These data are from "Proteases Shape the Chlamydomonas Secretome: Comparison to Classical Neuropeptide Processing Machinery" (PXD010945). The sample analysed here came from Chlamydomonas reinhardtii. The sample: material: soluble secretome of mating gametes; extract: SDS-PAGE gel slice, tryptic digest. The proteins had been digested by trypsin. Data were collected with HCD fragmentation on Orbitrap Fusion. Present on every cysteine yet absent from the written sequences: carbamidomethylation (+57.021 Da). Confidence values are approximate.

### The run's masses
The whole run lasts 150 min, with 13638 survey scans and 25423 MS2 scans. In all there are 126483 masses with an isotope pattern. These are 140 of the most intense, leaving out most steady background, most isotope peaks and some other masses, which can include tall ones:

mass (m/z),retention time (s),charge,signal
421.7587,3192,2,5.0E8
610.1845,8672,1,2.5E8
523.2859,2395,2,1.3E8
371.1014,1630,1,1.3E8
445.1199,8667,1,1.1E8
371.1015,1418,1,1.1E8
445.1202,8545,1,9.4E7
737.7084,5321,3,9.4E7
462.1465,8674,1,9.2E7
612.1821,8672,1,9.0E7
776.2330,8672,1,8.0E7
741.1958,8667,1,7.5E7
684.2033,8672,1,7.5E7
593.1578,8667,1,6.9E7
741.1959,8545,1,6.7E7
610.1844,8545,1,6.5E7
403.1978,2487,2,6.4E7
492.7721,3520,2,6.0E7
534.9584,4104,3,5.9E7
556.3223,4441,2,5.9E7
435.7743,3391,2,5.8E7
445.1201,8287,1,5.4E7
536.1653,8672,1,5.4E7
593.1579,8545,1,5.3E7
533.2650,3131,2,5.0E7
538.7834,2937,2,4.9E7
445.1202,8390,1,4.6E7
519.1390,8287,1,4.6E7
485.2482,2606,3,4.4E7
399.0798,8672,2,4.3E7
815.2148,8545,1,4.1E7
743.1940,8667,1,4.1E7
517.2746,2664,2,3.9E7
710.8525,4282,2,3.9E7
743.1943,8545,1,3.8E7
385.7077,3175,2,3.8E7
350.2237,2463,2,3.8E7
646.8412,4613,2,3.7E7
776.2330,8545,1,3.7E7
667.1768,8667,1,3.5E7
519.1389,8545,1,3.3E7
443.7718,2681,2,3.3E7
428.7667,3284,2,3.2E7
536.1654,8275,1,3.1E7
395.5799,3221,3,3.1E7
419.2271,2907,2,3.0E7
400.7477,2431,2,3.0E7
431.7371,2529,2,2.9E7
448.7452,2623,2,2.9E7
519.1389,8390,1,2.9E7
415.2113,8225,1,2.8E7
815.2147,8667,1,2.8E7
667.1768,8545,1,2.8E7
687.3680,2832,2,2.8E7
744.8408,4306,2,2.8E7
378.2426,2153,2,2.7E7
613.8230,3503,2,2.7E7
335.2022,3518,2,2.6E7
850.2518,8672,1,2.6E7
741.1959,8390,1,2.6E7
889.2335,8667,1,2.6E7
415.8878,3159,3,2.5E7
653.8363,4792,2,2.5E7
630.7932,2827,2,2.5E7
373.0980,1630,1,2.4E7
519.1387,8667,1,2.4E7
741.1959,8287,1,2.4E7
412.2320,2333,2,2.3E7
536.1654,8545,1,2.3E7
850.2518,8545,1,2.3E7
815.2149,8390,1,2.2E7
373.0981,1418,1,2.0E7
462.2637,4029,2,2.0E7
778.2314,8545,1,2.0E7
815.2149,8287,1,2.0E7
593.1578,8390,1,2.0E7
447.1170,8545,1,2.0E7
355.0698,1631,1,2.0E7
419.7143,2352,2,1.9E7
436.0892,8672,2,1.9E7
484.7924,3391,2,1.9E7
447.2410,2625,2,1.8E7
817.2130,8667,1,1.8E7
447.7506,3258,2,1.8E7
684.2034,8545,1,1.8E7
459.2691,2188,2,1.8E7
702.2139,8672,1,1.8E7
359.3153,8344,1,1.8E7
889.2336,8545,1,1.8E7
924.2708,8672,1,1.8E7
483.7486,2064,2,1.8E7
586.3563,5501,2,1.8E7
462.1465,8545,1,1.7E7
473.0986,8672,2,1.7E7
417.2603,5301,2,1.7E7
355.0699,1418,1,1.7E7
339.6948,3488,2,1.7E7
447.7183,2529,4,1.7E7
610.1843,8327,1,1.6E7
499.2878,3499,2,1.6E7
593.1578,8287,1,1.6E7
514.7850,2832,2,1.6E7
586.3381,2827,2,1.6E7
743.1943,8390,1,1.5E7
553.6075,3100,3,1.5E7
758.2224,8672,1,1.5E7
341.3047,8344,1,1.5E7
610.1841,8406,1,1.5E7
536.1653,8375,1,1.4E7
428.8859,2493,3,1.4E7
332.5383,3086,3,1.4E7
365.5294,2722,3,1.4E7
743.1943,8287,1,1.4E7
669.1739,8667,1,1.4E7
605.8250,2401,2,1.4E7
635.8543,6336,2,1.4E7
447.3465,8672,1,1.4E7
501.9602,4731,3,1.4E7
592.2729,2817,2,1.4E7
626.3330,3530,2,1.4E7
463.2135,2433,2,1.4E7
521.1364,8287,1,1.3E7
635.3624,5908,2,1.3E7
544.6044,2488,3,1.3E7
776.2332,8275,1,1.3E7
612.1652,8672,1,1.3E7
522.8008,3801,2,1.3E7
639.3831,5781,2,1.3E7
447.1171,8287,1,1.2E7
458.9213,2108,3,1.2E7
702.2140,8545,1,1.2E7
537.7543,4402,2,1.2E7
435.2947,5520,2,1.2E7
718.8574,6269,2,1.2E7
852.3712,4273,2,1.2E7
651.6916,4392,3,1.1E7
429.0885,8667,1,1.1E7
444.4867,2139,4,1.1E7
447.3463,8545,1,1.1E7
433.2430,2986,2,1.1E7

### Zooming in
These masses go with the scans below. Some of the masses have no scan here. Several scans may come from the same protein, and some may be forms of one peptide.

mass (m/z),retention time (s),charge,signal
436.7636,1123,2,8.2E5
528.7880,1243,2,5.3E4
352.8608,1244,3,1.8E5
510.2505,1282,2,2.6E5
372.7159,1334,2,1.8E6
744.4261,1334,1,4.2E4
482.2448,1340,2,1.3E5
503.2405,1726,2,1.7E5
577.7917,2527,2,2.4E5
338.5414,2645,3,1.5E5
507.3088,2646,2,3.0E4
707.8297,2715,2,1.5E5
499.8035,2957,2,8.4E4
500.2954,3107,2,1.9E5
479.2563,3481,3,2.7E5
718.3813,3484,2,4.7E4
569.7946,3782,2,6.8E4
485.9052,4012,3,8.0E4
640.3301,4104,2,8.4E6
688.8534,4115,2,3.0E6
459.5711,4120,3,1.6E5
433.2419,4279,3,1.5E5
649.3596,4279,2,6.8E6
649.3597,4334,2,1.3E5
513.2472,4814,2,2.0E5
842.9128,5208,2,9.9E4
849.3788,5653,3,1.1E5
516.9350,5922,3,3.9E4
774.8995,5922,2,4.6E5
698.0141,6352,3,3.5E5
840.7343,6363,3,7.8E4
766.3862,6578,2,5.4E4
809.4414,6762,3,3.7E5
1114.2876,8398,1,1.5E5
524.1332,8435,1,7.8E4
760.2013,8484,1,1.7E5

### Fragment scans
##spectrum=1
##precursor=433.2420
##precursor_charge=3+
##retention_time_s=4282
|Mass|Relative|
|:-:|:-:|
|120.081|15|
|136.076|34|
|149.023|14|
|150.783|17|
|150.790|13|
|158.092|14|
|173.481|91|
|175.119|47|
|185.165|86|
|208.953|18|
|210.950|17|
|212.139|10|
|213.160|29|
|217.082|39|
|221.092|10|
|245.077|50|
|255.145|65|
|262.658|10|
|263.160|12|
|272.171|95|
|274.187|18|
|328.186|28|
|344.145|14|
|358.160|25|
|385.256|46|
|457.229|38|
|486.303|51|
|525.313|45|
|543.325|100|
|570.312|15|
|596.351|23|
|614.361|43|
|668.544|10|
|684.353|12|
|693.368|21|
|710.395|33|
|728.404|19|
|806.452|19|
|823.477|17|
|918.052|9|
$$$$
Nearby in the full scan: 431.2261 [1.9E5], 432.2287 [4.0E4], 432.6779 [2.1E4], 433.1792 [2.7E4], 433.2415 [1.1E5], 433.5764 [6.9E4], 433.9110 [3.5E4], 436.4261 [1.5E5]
Likeliest peptide: LVDELNAGTIPR
Assignment confidence: 0.99
Marked peaks:
y1 175.119
y2 272.171
y3 385.256
y4 486.303
y5 543.325
y6 614.361
y7 728.404
b2 213.160
b3 328.186
b4 457.229
b5 570.312
b6 684.353
y1-NH3 158.092
y2-NH3 255.145
y5-H2O 525.313
y5-H2O^2 263.160
y6-H2O 596.351
y7-H2O 710.395
y8-H2O 823.477
a2 185.165
int. DE-CO 217.082
int. DE 245.077
int. VDE 344.145
int. DEL 358.160

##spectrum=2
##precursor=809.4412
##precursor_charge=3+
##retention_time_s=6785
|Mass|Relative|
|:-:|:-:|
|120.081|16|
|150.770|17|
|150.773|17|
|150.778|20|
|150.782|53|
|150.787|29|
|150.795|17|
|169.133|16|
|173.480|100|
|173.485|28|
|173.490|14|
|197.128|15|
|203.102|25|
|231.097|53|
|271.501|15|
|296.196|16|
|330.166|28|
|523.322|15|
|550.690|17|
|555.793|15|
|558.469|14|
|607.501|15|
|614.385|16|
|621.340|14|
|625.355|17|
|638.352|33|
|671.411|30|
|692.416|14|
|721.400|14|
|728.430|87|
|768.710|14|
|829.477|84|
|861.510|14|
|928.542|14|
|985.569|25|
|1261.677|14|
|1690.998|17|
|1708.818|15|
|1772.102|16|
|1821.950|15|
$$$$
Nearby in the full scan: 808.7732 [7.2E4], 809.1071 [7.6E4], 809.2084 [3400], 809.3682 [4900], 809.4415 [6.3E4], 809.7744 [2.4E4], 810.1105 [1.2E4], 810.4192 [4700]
Likeliest peptide: none found
Several fragments fit a peptide of similar m/z: TEVPVVQVDPVFEGVTGGPGSLIK, 3+, precursor 808.77. Ions: b2 231.097, b3 330.166, y6 614.385, b6 625.355, y7 671.411, y8 728.430, y9 829.477, y10 928.542, y11 985.569, y13 1261.677

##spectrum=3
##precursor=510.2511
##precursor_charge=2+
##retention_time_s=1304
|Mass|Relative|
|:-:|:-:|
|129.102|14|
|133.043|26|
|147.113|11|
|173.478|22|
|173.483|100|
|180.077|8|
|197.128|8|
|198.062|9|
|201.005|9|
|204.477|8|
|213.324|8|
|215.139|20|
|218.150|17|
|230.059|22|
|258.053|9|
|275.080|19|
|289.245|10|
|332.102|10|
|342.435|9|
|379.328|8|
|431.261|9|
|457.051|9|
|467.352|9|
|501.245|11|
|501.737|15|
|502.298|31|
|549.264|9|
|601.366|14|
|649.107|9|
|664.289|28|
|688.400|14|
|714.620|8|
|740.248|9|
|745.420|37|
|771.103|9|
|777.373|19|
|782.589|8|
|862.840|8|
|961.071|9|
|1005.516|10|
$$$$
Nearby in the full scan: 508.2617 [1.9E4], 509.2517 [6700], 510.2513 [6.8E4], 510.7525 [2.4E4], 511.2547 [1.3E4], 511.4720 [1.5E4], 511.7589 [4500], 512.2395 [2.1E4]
Likeliest peptide: CNGSVANVAK
Assignment confidence: 0.99
Marked peaks:
y1 147.113
y2 218.150
y4 431.261
y5 502.298
y6 601.366
y7 688.400
y8 745.420
b2 275.080
b3 332.102
y1-H2O 129.102
b2-NH3 258.053
a1 133.043
precursor-H2O^2 501.245
precursor-NH3^2 501.737

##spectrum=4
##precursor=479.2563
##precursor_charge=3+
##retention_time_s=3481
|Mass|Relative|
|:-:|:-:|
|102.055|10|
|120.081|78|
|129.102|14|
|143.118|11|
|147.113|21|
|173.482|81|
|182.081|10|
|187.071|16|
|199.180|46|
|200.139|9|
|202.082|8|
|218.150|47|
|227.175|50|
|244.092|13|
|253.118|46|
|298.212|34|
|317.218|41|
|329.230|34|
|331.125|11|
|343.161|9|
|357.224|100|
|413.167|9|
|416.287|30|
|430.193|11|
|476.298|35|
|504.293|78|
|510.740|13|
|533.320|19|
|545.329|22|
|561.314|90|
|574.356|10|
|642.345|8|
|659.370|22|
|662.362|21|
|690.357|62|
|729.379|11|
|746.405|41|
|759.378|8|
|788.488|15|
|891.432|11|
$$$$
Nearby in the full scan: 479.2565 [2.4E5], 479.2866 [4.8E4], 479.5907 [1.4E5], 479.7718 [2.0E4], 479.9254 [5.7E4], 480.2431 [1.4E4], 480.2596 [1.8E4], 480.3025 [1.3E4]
Likeliest peptide: RSLFGESNEVVAK
Assignment confidence: 0.99
Marked peaks:
y1 147.113
y2 218.150
y3 317.218
y4 416.287
y5 545.329
y6 659.370
y7 746.405
b3 357.224
b4 504.293
b5 561.314
b6 690.357
b8 891.432
b9^2 510.740
y1-H2O 129.102
y2-H2O 200.139
y6-NH3 642.345
y7-NH3 729.379
b7-H2O 759.378
a3 329.230
a4 476.298
a5 533.320
a6 662.362
int. GE 187.071
int. SN 202.082
int. NE 244.092
int. ESN 331.125
int. NEV 343.161
int. SNEV 430.193
imm(E) 102.055
imm(F) 120.081

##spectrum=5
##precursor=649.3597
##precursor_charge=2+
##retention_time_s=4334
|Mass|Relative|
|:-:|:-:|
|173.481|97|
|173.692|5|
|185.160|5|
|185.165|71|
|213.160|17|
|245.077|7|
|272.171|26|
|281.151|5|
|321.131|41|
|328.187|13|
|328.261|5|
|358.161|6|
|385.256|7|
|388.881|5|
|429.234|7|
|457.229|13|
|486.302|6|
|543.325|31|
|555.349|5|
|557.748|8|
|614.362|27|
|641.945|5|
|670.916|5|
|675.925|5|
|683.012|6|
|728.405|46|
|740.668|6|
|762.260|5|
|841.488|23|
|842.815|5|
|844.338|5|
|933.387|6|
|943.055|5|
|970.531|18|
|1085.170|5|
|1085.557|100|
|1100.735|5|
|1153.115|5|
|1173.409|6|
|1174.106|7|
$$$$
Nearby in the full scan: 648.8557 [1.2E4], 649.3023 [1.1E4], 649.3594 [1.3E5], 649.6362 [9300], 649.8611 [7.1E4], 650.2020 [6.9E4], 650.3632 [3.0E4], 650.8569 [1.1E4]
Same neutral mass as scan 1, at another charge. Recurring here: that scan's b3, b4, y2, y3, y4, y5, y6 and y7.
Likeliest peptide: LVDELNAGTIPR
Assignment confidence: 0.99
Marked peaks:
y2 272.171
y3 385.256
y4 486.302
y5 543.325
y6 614.362
y7 728.405
y8 841.488
y9 970.531
y10 1085.557
b2 213.160
b3 328.187
b4 457.229
a2 185.165
a4 429.234
int. DE 245.077
int. DEL 358.161

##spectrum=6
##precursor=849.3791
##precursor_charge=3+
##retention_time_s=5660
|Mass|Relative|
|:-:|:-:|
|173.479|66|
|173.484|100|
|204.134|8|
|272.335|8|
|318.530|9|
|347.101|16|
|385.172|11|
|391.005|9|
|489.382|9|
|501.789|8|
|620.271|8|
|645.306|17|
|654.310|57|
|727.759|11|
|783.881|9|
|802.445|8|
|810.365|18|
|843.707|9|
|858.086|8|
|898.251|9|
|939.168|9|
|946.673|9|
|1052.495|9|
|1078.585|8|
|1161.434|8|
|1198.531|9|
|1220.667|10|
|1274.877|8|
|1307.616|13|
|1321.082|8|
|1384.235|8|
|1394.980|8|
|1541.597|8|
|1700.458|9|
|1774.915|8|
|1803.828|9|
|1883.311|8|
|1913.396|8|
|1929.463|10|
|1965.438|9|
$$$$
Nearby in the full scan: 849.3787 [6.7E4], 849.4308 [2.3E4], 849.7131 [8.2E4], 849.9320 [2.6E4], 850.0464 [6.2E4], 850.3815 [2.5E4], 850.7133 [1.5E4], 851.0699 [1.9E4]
Likeliest peptide: unidentified

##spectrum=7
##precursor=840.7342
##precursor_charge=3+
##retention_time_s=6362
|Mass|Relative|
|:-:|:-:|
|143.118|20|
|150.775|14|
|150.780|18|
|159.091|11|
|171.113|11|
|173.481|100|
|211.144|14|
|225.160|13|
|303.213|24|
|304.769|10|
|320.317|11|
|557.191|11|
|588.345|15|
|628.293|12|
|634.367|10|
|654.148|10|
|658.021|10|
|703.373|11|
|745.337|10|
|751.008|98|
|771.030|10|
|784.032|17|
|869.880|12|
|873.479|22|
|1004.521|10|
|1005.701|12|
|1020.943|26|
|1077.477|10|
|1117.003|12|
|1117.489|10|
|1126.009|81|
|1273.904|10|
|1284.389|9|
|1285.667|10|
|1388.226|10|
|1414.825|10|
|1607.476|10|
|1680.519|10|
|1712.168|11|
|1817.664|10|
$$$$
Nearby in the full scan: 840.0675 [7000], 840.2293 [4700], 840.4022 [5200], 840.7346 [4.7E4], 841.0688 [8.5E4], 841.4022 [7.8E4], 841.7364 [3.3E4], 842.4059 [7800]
Likeliest peptide: not identified

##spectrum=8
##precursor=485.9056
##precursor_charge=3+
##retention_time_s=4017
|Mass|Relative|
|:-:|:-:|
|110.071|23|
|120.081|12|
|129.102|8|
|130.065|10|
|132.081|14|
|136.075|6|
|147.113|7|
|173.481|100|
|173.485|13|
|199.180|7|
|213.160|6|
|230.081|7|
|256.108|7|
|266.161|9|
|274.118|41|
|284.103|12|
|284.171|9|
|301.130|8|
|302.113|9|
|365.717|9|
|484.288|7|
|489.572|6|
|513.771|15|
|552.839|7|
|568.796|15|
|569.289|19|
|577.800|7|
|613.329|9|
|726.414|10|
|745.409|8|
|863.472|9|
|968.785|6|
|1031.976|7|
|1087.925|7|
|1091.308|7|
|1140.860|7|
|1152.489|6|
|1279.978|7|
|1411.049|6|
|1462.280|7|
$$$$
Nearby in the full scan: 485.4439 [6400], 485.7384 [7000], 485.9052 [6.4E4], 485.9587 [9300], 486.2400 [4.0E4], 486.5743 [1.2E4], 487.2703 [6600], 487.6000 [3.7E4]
Likeliest peptide: DWQYHLESLHK
Assignment confidence: 0.99
Marked peaks:
y1 147.113
y2 284.171
y4 484.288
y5 613.329
y6 726.414
y7 863.472
y8^2 513.771
y9^2 577.800
b2 302.113
y1-H2O 129.102
y2-H2O 266.161
y9-H2O^2 568.796
y9-NH3^2 569.289
b2-H2O 284.103
a2 274.118
int. YH 301.130
imm(H) 110.071
imm(Y) 136.075

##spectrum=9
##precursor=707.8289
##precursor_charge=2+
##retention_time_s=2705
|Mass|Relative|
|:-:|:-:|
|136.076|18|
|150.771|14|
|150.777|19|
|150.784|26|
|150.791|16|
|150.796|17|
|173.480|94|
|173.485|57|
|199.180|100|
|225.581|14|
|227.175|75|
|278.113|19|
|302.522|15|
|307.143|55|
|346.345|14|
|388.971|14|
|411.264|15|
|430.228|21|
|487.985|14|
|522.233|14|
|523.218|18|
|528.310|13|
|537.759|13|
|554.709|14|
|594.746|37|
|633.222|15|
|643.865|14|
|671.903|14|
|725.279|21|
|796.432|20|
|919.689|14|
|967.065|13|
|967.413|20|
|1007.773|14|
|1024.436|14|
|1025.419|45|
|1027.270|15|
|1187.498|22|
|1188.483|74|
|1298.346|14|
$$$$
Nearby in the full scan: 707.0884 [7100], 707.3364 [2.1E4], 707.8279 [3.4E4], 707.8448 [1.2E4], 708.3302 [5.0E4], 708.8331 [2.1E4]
Likeliest peptide: IIYGGSVSDTN[Deamidated]CK
Assignment confidence: 0.75
Marked peaks:
y2 307.143
y4 523.218
y6 725.279
y10 1025.419
y11 1188.483
y11^2 594.746
b2 227.175
a2 199.180
int. YGG 278.113
imm(Y) 136.076

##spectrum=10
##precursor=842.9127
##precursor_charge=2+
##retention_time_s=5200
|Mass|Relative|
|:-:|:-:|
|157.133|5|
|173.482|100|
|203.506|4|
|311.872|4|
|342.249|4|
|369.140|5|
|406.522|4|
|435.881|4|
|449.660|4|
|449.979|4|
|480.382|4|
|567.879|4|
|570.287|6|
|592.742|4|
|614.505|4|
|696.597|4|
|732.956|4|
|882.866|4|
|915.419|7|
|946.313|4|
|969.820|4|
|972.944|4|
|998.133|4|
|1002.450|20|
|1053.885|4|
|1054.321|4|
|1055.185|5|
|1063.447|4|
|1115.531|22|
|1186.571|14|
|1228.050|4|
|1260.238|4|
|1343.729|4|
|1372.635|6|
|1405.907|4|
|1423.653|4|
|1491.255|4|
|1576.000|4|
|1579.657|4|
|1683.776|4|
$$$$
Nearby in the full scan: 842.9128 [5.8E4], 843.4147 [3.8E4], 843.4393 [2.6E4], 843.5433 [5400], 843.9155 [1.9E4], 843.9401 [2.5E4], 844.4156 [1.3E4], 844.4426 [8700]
Likeliest peptide: ALQDAALSDEYFVSR
Assignment confidence: 0.90
Marked peaks:
y7 915.419
y8 1002.450
y9 1115.531
y10 1186.571
y12 1372.635
b6 570.287
a2 157.133

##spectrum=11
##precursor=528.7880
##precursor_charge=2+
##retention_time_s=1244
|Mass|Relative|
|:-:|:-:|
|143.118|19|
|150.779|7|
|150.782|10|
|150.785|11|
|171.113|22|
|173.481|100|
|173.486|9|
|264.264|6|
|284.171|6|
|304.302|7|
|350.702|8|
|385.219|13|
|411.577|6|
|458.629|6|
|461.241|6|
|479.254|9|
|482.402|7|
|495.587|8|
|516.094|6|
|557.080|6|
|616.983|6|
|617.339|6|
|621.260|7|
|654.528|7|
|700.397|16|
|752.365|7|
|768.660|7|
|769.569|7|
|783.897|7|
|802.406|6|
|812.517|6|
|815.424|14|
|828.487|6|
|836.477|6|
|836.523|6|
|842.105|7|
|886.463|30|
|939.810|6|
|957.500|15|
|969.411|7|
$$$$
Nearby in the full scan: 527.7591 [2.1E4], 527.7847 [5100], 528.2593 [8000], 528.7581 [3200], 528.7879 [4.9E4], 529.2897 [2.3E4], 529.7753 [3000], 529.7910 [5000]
Likeliest peptide: VAADTTITHK
Assignment confidence: 0.99
Marked peaks:
y2 284.171
y3 385.219
y6 700.397
y6^2 350.702
y7 815.424
y8 886.463
y9 957.500
y9^2 479.254
b2 171.113
a2 143.118

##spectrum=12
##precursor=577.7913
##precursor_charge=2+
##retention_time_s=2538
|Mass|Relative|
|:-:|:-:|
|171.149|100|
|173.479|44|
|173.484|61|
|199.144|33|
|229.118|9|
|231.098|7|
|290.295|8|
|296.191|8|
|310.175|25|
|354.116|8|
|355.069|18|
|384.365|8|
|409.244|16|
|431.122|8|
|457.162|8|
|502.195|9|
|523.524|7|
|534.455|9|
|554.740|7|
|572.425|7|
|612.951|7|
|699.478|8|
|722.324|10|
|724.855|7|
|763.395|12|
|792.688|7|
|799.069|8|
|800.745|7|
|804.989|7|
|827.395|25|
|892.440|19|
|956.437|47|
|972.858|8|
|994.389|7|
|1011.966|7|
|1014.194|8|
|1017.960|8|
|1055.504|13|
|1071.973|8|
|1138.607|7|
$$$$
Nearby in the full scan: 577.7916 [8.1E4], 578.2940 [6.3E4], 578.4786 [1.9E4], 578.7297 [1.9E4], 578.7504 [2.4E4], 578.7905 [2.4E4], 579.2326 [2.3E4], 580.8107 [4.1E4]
Likeliest peptide: VVEGM[Oxidation]DVVYK
Assignment confidence: 0.99
Marked peaks:
y2 310.175
y3 409.244
y7 827.395
y8 956.437
y9 1055.504
b2 199.144
y7-CH4SO 763.395
y8-CH4SO 892.440
a2 171.149
int. VE 229.118

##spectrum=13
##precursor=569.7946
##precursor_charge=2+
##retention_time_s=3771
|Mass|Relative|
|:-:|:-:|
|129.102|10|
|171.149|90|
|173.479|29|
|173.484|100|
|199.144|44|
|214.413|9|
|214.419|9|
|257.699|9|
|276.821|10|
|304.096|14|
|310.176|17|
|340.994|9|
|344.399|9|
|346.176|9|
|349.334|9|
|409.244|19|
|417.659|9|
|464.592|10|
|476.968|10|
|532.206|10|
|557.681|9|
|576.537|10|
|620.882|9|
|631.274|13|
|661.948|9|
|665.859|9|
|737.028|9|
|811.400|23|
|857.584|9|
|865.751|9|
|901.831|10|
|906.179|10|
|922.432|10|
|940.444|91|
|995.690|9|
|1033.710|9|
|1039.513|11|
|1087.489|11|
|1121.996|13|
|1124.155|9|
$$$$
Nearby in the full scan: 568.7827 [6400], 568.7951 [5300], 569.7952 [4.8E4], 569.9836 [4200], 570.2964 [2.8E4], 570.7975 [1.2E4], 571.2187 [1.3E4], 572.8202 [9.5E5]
Compared with scan 12, the neutral mass is about 15.99 Da lighter. The peaks in common include that scan's b2, y2 and y3. Moved by the same mass: that scan's y7 to 811.400, y8 to 940.444, y9 to 1039.513.
Likeliest peptide: VVEGMDVVYK
Assignment confidence: 0.99
Marked peaks:
y2 310.176
y3 409.244
y7 811.400
y8 940.444
y9 1039.513
b2 199.144
b6 631.274
y1-H2O 129.102
y8-H2O 922.432
a2 171.149
int. GMD 304.096

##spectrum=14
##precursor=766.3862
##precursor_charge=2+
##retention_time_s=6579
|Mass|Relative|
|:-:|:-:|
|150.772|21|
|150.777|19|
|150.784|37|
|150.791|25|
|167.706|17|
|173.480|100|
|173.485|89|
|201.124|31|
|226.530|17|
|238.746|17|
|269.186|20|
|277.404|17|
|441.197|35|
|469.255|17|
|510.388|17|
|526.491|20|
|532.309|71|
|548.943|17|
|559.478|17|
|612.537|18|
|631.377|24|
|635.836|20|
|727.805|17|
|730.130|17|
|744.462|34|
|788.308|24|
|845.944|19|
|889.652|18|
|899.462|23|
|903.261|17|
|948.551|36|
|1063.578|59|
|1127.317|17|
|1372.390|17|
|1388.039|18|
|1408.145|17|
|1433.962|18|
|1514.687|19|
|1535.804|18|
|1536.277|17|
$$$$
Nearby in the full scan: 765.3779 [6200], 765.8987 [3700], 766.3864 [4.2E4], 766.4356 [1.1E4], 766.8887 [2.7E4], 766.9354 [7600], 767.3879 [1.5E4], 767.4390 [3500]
Likeliest peptide: [Gln->pyro-Glu]-QEDIDGFLVGGASLK
Assignment confidence: 0.90
Marked peaks:
y6 532.309
y7 631.377
y8 744.462
y10 948.551
y11 1063.578
b7 788.308

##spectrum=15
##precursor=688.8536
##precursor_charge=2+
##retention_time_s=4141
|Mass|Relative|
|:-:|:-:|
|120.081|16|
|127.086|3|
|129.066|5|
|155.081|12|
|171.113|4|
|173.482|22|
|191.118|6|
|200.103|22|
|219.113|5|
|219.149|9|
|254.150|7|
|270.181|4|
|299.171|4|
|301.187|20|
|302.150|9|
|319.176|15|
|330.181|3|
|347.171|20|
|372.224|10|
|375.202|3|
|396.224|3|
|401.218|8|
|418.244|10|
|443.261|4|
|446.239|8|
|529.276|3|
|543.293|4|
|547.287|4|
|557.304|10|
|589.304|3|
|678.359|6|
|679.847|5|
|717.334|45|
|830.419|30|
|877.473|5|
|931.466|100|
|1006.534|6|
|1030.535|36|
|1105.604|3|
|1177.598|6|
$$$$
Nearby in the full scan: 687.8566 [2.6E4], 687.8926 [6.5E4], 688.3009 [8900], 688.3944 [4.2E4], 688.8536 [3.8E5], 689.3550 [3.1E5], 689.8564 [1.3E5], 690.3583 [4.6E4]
Likeliest peptide: GAAFVTICNAAGPK
Assignment confidence: 0.99
Marked peaks:
y3 301.187
y4 372.224
y5 443.261
y6 557.304
y7 717.334
y8 830.419
y9 931.466
y10 1030.535
y11 1177.598
y11^2 589.304
b2 129.066
b3 200.103
b4 347.171
b5 446.239
b6 547.287
b6-H2O 529.276
a4 319.176
a5 418.244
precursor-H2O^2 679.847
int. GP-CO 127.086
int. GP 155.081
int. AF-CO 191.118
int. AF 219.113
imm(F) 120.081

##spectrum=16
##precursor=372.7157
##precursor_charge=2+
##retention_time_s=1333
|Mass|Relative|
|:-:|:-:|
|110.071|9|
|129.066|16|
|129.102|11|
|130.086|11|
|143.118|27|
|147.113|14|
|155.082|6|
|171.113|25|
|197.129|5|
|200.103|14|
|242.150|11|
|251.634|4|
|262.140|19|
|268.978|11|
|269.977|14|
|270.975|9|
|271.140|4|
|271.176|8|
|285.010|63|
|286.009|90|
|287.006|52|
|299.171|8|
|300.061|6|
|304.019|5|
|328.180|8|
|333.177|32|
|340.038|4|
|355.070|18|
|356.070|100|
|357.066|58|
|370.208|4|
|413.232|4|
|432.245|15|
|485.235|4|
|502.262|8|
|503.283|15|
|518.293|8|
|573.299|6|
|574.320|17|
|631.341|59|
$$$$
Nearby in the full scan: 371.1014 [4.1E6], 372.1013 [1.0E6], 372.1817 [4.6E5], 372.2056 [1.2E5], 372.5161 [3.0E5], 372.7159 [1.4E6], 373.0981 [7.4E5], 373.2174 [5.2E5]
Likeliest peptide: LGAAVADK
Assignment confidence: 0.99
Marked peaks:
y1 147.113
y2 262.140
y3 333.177
y4 432.245
y5 503.283
y6 574.320
y7 631.341
b2 171.113
b3 242.150
y1-H2O 129.102
y1-NH3 130.086
a2 143.118
int. GAA 200.103
int. GAAV 299.171

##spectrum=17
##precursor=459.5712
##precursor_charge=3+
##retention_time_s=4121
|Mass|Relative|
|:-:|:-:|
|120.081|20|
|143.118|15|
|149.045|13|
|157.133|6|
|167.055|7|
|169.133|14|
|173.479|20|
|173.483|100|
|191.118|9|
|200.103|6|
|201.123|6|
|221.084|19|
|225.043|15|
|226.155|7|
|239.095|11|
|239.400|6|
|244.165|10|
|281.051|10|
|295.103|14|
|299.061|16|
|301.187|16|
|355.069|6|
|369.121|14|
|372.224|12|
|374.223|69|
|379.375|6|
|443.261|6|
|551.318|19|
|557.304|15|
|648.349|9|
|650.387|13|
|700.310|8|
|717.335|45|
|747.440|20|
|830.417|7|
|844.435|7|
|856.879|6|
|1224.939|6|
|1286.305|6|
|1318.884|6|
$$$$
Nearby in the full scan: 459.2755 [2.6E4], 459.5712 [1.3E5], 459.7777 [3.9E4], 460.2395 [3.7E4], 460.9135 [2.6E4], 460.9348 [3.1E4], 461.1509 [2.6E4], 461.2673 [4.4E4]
Same neutral mass as scan 15, in a different charge state and at about the same time. Recurring here: that scan's b3, y3, y4, y5, y6, y7 and y8.
Likeliest peptide: GAAFVTICNAAGPK
Assignment confidence: 0.99
Marked peaks:
y2 244.165
y3 301.187
y4 372.224
y5 443.261
y6 557.304
y7 717.335
y8 830.417
b3 200.103
y2-H2O 226.155
y7-NH3 700.310
imm(F) 120.081

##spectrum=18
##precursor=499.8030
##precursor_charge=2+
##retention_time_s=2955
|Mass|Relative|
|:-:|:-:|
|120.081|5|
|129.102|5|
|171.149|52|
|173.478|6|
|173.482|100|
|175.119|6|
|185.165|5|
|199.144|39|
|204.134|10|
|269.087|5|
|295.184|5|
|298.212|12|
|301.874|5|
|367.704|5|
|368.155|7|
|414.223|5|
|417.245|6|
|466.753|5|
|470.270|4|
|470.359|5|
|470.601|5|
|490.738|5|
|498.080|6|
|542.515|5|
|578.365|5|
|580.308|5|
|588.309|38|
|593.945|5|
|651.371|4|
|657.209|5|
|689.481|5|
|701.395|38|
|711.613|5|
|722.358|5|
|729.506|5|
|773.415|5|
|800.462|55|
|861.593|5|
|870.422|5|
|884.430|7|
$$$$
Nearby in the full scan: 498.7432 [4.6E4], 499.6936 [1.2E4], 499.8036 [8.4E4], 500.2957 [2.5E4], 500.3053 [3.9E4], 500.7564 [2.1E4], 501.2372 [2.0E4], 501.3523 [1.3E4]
Likeliest peptide: VVVLGNGGVGK
Assignment confidence: 0.99
Marked peaks:
y2 204.134
y5 417.245
y7 588.309
y8 701.395
y9 800.462
b2 199.144
b3 298.212
y1-H2O 129.102
a2 171.149

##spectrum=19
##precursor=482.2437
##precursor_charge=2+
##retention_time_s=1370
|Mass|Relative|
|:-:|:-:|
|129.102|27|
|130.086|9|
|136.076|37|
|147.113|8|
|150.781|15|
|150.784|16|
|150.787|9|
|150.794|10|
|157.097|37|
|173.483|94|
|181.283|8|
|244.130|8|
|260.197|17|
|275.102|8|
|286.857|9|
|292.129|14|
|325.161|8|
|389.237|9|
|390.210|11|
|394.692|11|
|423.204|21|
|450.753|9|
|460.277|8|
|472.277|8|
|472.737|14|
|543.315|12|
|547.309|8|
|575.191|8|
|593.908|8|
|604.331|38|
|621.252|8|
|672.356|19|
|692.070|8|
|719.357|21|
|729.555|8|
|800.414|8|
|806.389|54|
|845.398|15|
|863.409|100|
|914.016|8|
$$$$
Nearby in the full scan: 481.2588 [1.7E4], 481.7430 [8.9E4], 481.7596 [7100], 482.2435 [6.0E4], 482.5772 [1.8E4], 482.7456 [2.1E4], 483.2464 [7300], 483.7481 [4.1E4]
Likeliest peptide: YQEAPVEK
Assignment confidence: 0.98
Marked peaks:
y1 147.113
y4 472.277
y5 543.315
y6 672.356
y7 800.414
b2 292.129
y1-H2O 129.102
y1-NH3 130.086
b2-NH3 275.102
imm(Y) 136.076
Looks chimeric with: VGSDGSAELK, 2+, precursor 481.74. Ions: b2 157.097, b3 244.130, y2 260.197, y3 389.237, y4 460.277, y5 547.309, y6 604.331, y7 719.357, y8 806.389, y9 863.409

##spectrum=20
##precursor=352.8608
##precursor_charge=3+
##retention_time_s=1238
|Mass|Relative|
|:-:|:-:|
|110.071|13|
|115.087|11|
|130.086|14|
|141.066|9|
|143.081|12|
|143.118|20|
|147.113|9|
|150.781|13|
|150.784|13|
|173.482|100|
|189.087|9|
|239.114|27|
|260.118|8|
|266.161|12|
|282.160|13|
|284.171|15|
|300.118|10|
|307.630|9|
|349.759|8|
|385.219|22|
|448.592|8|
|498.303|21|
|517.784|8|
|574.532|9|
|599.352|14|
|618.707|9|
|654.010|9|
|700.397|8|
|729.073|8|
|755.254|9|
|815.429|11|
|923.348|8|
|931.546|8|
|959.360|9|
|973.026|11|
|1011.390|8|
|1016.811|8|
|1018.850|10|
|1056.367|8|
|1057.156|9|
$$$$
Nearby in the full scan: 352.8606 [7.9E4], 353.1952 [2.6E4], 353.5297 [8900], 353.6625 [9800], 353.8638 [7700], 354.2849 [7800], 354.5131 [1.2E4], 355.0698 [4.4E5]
Same neutral mass as scan 11, at another charge and at about the same time. Recurring here: that scan's y2, y3, y6 and y7.
Likeliest peptide: VAADTTITHK
Assignment confidence: 0.99
Marked peaks:
y1 147.113
y2 284.171
y3 385.219
y4 498.303
y5 599.352
y6 700.397
y7 815.429
y1-NH3 130.086
y2-H2O 266.161
a2 143.118
imm(H) 110.071

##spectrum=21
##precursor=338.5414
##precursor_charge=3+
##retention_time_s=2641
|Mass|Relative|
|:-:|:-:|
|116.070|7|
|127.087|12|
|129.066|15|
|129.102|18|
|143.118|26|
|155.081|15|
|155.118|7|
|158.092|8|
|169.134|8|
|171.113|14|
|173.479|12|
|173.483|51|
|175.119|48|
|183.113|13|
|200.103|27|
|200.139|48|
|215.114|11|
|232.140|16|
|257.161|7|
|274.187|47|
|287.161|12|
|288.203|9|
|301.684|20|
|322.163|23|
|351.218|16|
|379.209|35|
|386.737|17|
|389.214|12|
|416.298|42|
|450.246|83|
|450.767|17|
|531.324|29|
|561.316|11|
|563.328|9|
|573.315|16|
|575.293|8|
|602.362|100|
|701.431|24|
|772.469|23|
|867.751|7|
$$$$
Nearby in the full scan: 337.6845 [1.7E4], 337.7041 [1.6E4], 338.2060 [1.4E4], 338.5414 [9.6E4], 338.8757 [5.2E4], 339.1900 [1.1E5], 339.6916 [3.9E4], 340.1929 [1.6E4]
Against scan 16, the neutral mass is about 269.19 Da heavier. The peaks in common include that scan's b2. Moved by the same mass: scan 16's y1 to 416.298 (y3 here), y2 to 531.324 (y4 here), y3 to 602.362 (y5 here), y4 to 701.431 (y6 here), y5 to 772.469 (y7 here).
Likeliest peptide: LGAAVADKLR
Assignment confidence: 0.99
Marked peaks:
y1 175.119
y2 288.203
y3 416.298
y4 531.324
y5 602.362
y5^2 301.684
y6 701.431
y6^2 351.218
y7 772.469
y7^2 386.737
y9^2 450.767
b2 171.113
y1-NH3 158.092
y3-NH3^2 200.139
y4-H2O^2 257.161
a2 143.118
int. GA 129.066
int. GAA 200.103

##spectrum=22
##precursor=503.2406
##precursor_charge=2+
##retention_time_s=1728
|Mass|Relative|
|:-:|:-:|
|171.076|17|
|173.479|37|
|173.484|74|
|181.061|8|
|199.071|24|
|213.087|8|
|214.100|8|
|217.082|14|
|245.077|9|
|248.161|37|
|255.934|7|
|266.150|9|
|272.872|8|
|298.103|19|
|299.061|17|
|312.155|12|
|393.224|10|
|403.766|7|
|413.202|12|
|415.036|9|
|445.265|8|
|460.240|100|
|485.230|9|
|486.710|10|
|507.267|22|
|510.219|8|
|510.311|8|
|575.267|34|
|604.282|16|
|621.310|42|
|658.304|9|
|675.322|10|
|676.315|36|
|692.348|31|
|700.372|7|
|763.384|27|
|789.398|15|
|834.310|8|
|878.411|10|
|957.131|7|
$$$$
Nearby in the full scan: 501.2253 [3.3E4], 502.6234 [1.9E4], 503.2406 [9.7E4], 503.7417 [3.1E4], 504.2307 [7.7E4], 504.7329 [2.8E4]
Likeliest peptide: ESLTDPDTK
Assignment confidence: 0.99
Marked peaks:
y2 248.161
y4 460.240
y5 575.267
y6 676.315
y7 789.398
b2 217.082
y6-H2O 658.304
b2-H2O 199.071
b3-H2O 312.155
b4-H2O 413.202
Looks chimeric with: EDAANNFAR, 2+, precursor 504.23. Ions: b2 245.077, y3 393.224, y4 507.267, y5 621.310, y6 692.348, y7 763.384, y8 878.411

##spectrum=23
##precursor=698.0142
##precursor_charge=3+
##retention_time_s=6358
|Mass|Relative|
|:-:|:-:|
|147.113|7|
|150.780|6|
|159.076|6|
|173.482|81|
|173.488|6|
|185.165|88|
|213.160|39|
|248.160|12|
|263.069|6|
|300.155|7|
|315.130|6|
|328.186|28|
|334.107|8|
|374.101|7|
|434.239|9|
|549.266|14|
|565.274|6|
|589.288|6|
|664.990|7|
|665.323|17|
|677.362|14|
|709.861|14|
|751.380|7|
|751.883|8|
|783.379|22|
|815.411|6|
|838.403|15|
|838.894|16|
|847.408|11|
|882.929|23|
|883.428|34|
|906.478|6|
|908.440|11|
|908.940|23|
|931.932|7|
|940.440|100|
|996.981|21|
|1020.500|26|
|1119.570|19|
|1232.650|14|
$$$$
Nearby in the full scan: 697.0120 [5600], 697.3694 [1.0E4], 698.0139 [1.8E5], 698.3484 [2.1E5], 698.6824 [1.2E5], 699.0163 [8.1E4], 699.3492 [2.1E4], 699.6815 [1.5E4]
Likeliest peptide: VLDAQM[Oxidation]DALVDEVKDWTK
Assignment confidence: 0.99
Marked peaks:
y1 147.113
y2 248.160
y3 434.239
y4 549.266
y5 677.362
y8 1020.500
y9 1119.570
y10 1232.650
y12^2 709.861
y13^2 783.379
y14^2 847.408
y15^2 882.929
y16^2 940.440
y17^2 996.981
y17^3 664.990
b2 213.160
b3 328.186
y13-CH4SO^2 751.380
y14-CH4SO^2 815.411
y14-H2O^2 838.403
y14-NH3^2 838.894
y16-CH4SO^2 908.440
y16-NH3^2 931.932
a2 185.165
int. M[Oxidation]D 263.069
int. LDA 300.155
int. DAQ 315.130
int. M[Oxidation]DA 334.107
y17^3 M+1 665.323
y13-CH4SO^2 M+1 751.883
y15^2 M+1 883.428
y16-CH4SO^2 M+1 908.940

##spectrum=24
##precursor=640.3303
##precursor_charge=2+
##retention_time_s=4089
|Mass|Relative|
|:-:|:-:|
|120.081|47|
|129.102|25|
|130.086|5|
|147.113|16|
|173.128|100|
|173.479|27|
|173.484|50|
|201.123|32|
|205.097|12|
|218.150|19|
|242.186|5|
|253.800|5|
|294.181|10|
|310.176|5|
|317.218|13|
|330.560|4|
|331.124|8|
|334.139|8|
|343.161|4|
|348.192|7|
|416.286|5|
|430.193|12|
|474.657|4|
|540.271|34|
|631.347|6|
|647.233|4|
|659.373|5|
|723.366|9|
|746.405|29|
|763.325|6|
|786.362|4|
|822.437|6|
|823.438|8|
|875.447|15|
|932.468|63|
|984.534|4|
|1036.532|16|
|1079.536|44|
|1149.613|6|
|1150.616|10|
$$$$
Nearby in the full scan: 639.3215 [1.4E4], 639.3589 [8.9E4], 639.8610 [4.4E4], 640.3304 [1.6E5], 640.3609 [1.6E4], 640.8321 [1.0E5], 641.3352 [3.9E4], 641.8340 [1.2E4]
Against scan 4, the neutral mass is about 156.10 Da lighter. Shared peaks include that scan's y1, y2, y3, y4, y6 and y7. Shifted by that mass: that scan's b3 to 201.123 (b2 here), b4 to 348.192 (b3 here).
Likeliest peptide: SLFGESNEVVAK
Assignment confidence: 0.99
Marked peaks:
y1 147.113
y2 218.150
y3 317.218
y4 416.286
y6 659.373
y7 746.405
y8 875.447
y9 932.468
y10 1079.536
y10^2 540.271
b2 201.123
b3 348.192
y1-H2O 129.102
y1-NH3 130.086
a2 173.128
int. FG 205.097
int. ESN 331.124
int. FGE 334.139
int. NEV 343.161
int. SNEV 430.193
imm(F) 120.081

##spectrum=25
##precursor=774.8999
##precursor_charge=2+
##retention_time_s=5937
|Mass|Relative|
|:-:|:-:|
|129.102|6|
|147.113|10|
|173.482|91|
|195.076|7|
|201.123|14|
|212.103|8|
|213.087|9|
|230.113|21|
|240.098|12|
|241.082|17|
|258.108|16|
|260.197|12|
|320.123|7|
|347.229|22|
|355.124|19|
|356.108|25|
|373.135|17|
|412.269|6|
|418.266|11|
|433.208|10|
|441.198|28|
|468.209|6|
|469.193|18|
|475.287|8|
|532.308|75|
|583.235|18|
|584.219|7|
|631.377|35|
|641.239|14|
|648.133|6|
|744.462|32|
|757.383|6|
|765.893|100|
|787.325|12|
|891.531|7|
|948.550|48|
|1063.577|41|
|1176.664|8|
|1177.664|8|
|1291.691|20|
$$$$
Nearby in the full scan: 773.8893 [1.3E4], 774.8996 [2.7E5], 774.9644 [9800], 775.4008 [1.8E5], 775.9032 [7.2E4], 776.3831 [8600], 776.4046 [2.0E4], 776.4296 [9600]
Against scan 14, the neutral mass is about 17.03 Da heavier. Shared peaks include scan 14's y6, y7, y8, y10 and y11.
Likeliest peptide: QEDIDGFLVGGASLK
Assignment confidence: 0.99
Marked peaks:
y1 147.113
y2 260.197
y3 347.229
y4 418.266
y5 475.287
y6 532.308
y7 631.377
y8 744.462
y9 891.531
y10 948.550
y11 1063.577
y12 1176.664
y13 1291.691
b2 258.108
b3 373.135
y1-H2O 129.102
b2-H2O 240.098
b2-NH3 241.082
b3-H2O 355.124
b3-NH3 356.108
b4-H2O 468.209
b4-NH3 469.193
b5-H2O 583.235
b5-NH3 584.219
b6-NH3 641.239
b7-H2O 787.325
a2 230.113
precursor-H2O^2 765.893
int. SL 201.123
int. DGF 320.123
int. IDGF 433.208
y12 M+1 1177.664

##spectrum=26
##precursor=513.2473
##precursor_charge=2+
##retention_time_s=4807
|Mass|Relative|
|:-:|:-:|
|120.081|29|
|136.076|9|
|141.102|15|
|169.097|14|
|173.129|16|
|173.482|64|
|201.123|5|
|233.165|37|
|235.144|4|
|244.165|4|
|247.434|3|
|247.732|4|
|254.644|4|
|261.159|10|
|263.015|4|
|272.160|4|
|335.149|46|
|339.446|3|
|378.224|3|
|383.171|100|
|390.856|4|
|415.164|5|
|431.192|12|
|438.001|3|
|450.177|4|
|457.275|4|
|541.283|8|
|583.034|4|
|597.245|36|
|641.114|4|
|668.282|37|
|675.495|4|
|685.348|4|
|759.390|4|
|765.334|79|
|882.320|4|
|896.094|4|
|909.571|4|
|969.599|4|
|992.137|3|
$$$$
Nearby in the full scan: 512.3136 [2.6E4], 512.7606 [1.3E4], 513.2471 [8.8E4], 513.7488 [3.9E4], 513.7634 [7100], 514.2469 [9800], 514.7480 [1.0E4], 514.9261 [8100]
Likeliest peptide: LFPAFDCR
Assignment confidence: 0.99
Marked peaks:
y2 335.149
y3 450.177
y4 597.245
y5 668.282
y6 765.334
y6^2 383.171
b2 261.159
a2 233.165
int. PA-CO 141.102
int. PA 169.097
int. PAFD 431.192
imm(F) 120.081

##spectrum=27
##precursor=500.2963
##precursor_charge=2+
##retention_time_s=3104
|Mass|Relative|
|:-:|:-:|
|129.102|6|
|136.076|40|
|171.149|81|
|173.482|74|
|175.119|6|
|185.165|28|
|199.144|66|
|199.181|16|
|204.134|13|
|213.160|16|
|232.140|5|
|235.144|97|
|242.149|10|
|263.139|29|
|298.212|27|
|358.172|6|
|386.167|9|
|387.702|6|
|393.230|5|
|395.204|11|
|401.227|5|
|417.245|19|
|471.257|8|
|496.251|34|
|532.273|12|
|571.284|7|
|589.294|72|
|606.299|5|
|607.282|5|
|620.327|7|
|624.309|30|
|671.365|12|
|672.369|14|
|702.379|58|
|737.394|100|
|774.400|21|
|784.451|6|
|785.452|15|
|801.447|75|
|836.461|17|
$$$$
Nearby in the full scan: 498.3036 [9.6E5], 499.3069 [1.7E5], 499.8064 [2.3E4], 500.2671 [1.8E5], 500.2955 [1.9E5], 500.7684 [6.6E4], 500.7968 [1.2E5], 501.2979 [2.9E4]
Compared with scan 18, this peptide measures about 0.99 Da heavier. The peaks in common include scan 18's b2, b3, y2 and y5. Shifted by that mass: that scan's y7 to 589.294, y8 to 702.379, y9 to 801.447.
Likeliest peptide: VVVLGN[Deamidated]GGVGK
Assignment confidence: 0.99
Marked peaks:
y2 204.134
y5 417.245
y6 532.273
y7 589.294
y8 702.379
y9 801.447
y9^2 401.227
b2 199.144
b3 298.212
y1-H2O 129.102
a2 171.149
int. VL-CO 185.165
int. VL 213.160

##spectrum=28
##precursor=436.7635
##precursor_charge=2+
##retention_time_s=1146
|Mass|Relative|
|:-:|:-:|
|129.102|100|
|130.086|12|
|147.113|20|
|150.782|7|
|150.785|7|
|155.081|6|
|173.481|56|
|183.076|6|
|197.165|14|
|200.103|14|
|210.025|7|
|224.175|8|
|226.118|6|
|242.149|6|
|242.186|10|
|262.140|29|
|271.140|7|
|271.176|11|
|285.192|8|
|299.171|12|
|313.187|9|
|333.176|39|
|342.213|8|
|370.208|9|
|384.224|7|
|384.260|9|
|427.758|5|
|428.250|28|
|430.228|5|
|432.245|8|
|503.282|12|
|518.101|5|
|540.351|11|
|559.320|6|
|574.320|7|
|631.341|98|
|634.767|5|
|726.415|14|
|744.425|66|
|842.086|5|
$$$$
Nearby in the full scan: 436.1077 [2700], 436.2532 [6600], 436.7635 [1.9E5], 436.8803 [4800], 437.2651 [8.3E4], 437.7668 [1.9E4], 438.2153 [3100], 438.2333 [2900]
Relative to scan 16, this peptide measures about 128.10 Da heavier. Recurring here: scan 16's y1, y2, y3, y4, y5, y6 and y7.
Likeliest peptide: KLGAAVADK
Assignment confidence: 0.99
Marked peaks:
y1 147.113
y2 262.140
y3 333.176
y4 432.245
y5 503.282
y6 574.320
y7 631.341
y8 744.425
b2 242.186
b6 540.351
b8 726.415
y1-H2O 129.102
y1-NH3 130.086
b2-H2O 224.175
precursor-H2O^2 427.758
precursor-NH3^2 428.250
int. GAA 200.103
int. LGA 242.149
int. GAAV 299.171
int. LGAA 313.187

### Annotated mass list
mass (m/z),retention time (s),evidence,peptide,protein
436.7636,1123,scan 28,KLGAAVADK,TIM
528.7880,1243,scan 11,VAADTTITHK,Peptidyl-prolyl cis-trans isomerase (A8J282)
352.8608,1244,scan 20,VAADTTITHK,Peptidyl-prolyl cis-trans isomerase (A8J282)
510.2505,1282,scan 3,CNGSVANVAK,TIM
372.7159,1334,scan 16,LGAAVADK,TIM
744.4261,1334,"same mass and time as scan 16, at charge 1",LGAAVADK,TIM
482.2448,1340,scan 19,YQEAPVEK,Uncharacterized protein (A0A2K3CU42)
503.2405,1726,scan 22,ESLTDPDTK,Citrate synthase (A0A2K3DVJ7)
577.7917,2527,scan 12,VVEGM[Oxidation]DVVYK,Peptidyl-prolyl cis-trans isomerase (A8J282)
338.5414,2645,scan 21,LGAAVADKLR,TIM
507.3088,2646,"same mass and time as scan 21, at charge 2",LGAAVADKLR,TIM
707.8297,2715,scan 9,IIYGGSVSDTN[Deamidated]CK (uncertain),"TIM, if the peptide is right"
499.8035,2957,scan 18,VVVLGNGGVGK,Uncharacterized protein (A8HX77)
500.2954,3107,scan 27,VVVLGN[Deamidated]GGVGK,Uncharacterized protein (A8HX77)
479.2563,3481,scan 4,RSLFGESNEVVAK,TIM
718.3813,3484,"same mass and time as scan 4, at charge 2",RSLFGESNEVVAK,TIM
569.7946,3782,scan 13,VVEGMDVVYK,Peptidyl-prolyl cis-trans isomerase (A8J282)
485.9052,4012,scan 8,DWQYHLESLHK,Uncharacterized protein (A8IJK6)
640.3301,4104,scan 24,SLFGESNEVVAK,TIM
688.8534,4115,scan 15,GAAFVTICNAAGPK,TIM
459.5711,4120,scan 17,GAAFVTICNAAGPK,TIM
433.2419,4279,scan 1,LVDELNAGTIPR,TIM
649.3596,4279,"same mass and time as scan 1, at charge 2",LVDELNAGTIPR,TIM
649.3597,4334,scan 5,LVDELNAGTIPR,TIM
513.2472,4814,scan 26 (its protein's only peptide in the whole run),LFPAFDCR,Pherophorin domain-containing protein (A0A2K3CP86) (rests on one peptide)
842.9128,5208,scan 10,ALQDAALSDEYFVSR,Citrate synthase (A0A2K3DVJ7)
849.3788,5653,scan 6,unlabelled,-
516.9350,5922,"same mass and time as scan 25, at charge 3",QEDIDGFLVGGASLK,TIM
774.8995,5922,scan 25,QEDIDGFLVGGASLK,TIM
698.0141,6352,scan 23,VLDAQM[Oxidation]DALVDEVKDWTK,TIM
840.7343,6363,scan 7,unlabelled,-
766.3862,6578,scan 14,[Gln->pyro-Glu]-QEDIDGFLVGGASLK,TIM
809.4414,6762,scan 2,unlabelled,-
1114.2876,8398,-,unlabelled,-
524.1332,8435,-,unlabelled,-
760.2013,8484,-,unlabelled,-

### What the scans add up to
- Scans 1, 3, 4, 5, 14, 15, 16, 17, 21, 23, 24, 25 and 28: 10 peptides of Chloroplast triosephosphate isomerase (TIM, Q5S7Y5). These scans cover residues 41-62, 127-139, 170-187, 223-233 and 251-279 of its 282 residues. Scan 9 may belong here too.
- Scans 10 and 22: 2 peptides of Citrate synthase (CHLRE_03g149100v5, A0A2K3DVJ7). These scans cover residues 382-396 and 438-446 of its 495 residues.
- Scans 11, 12, 13 and 20: 2 peptides of Peptidyl-prolyl cis-trans isomerase (CHLRE_06g284900v5, A8J282). These scans cover residues 45-54 and 188-197 of its 222 residues.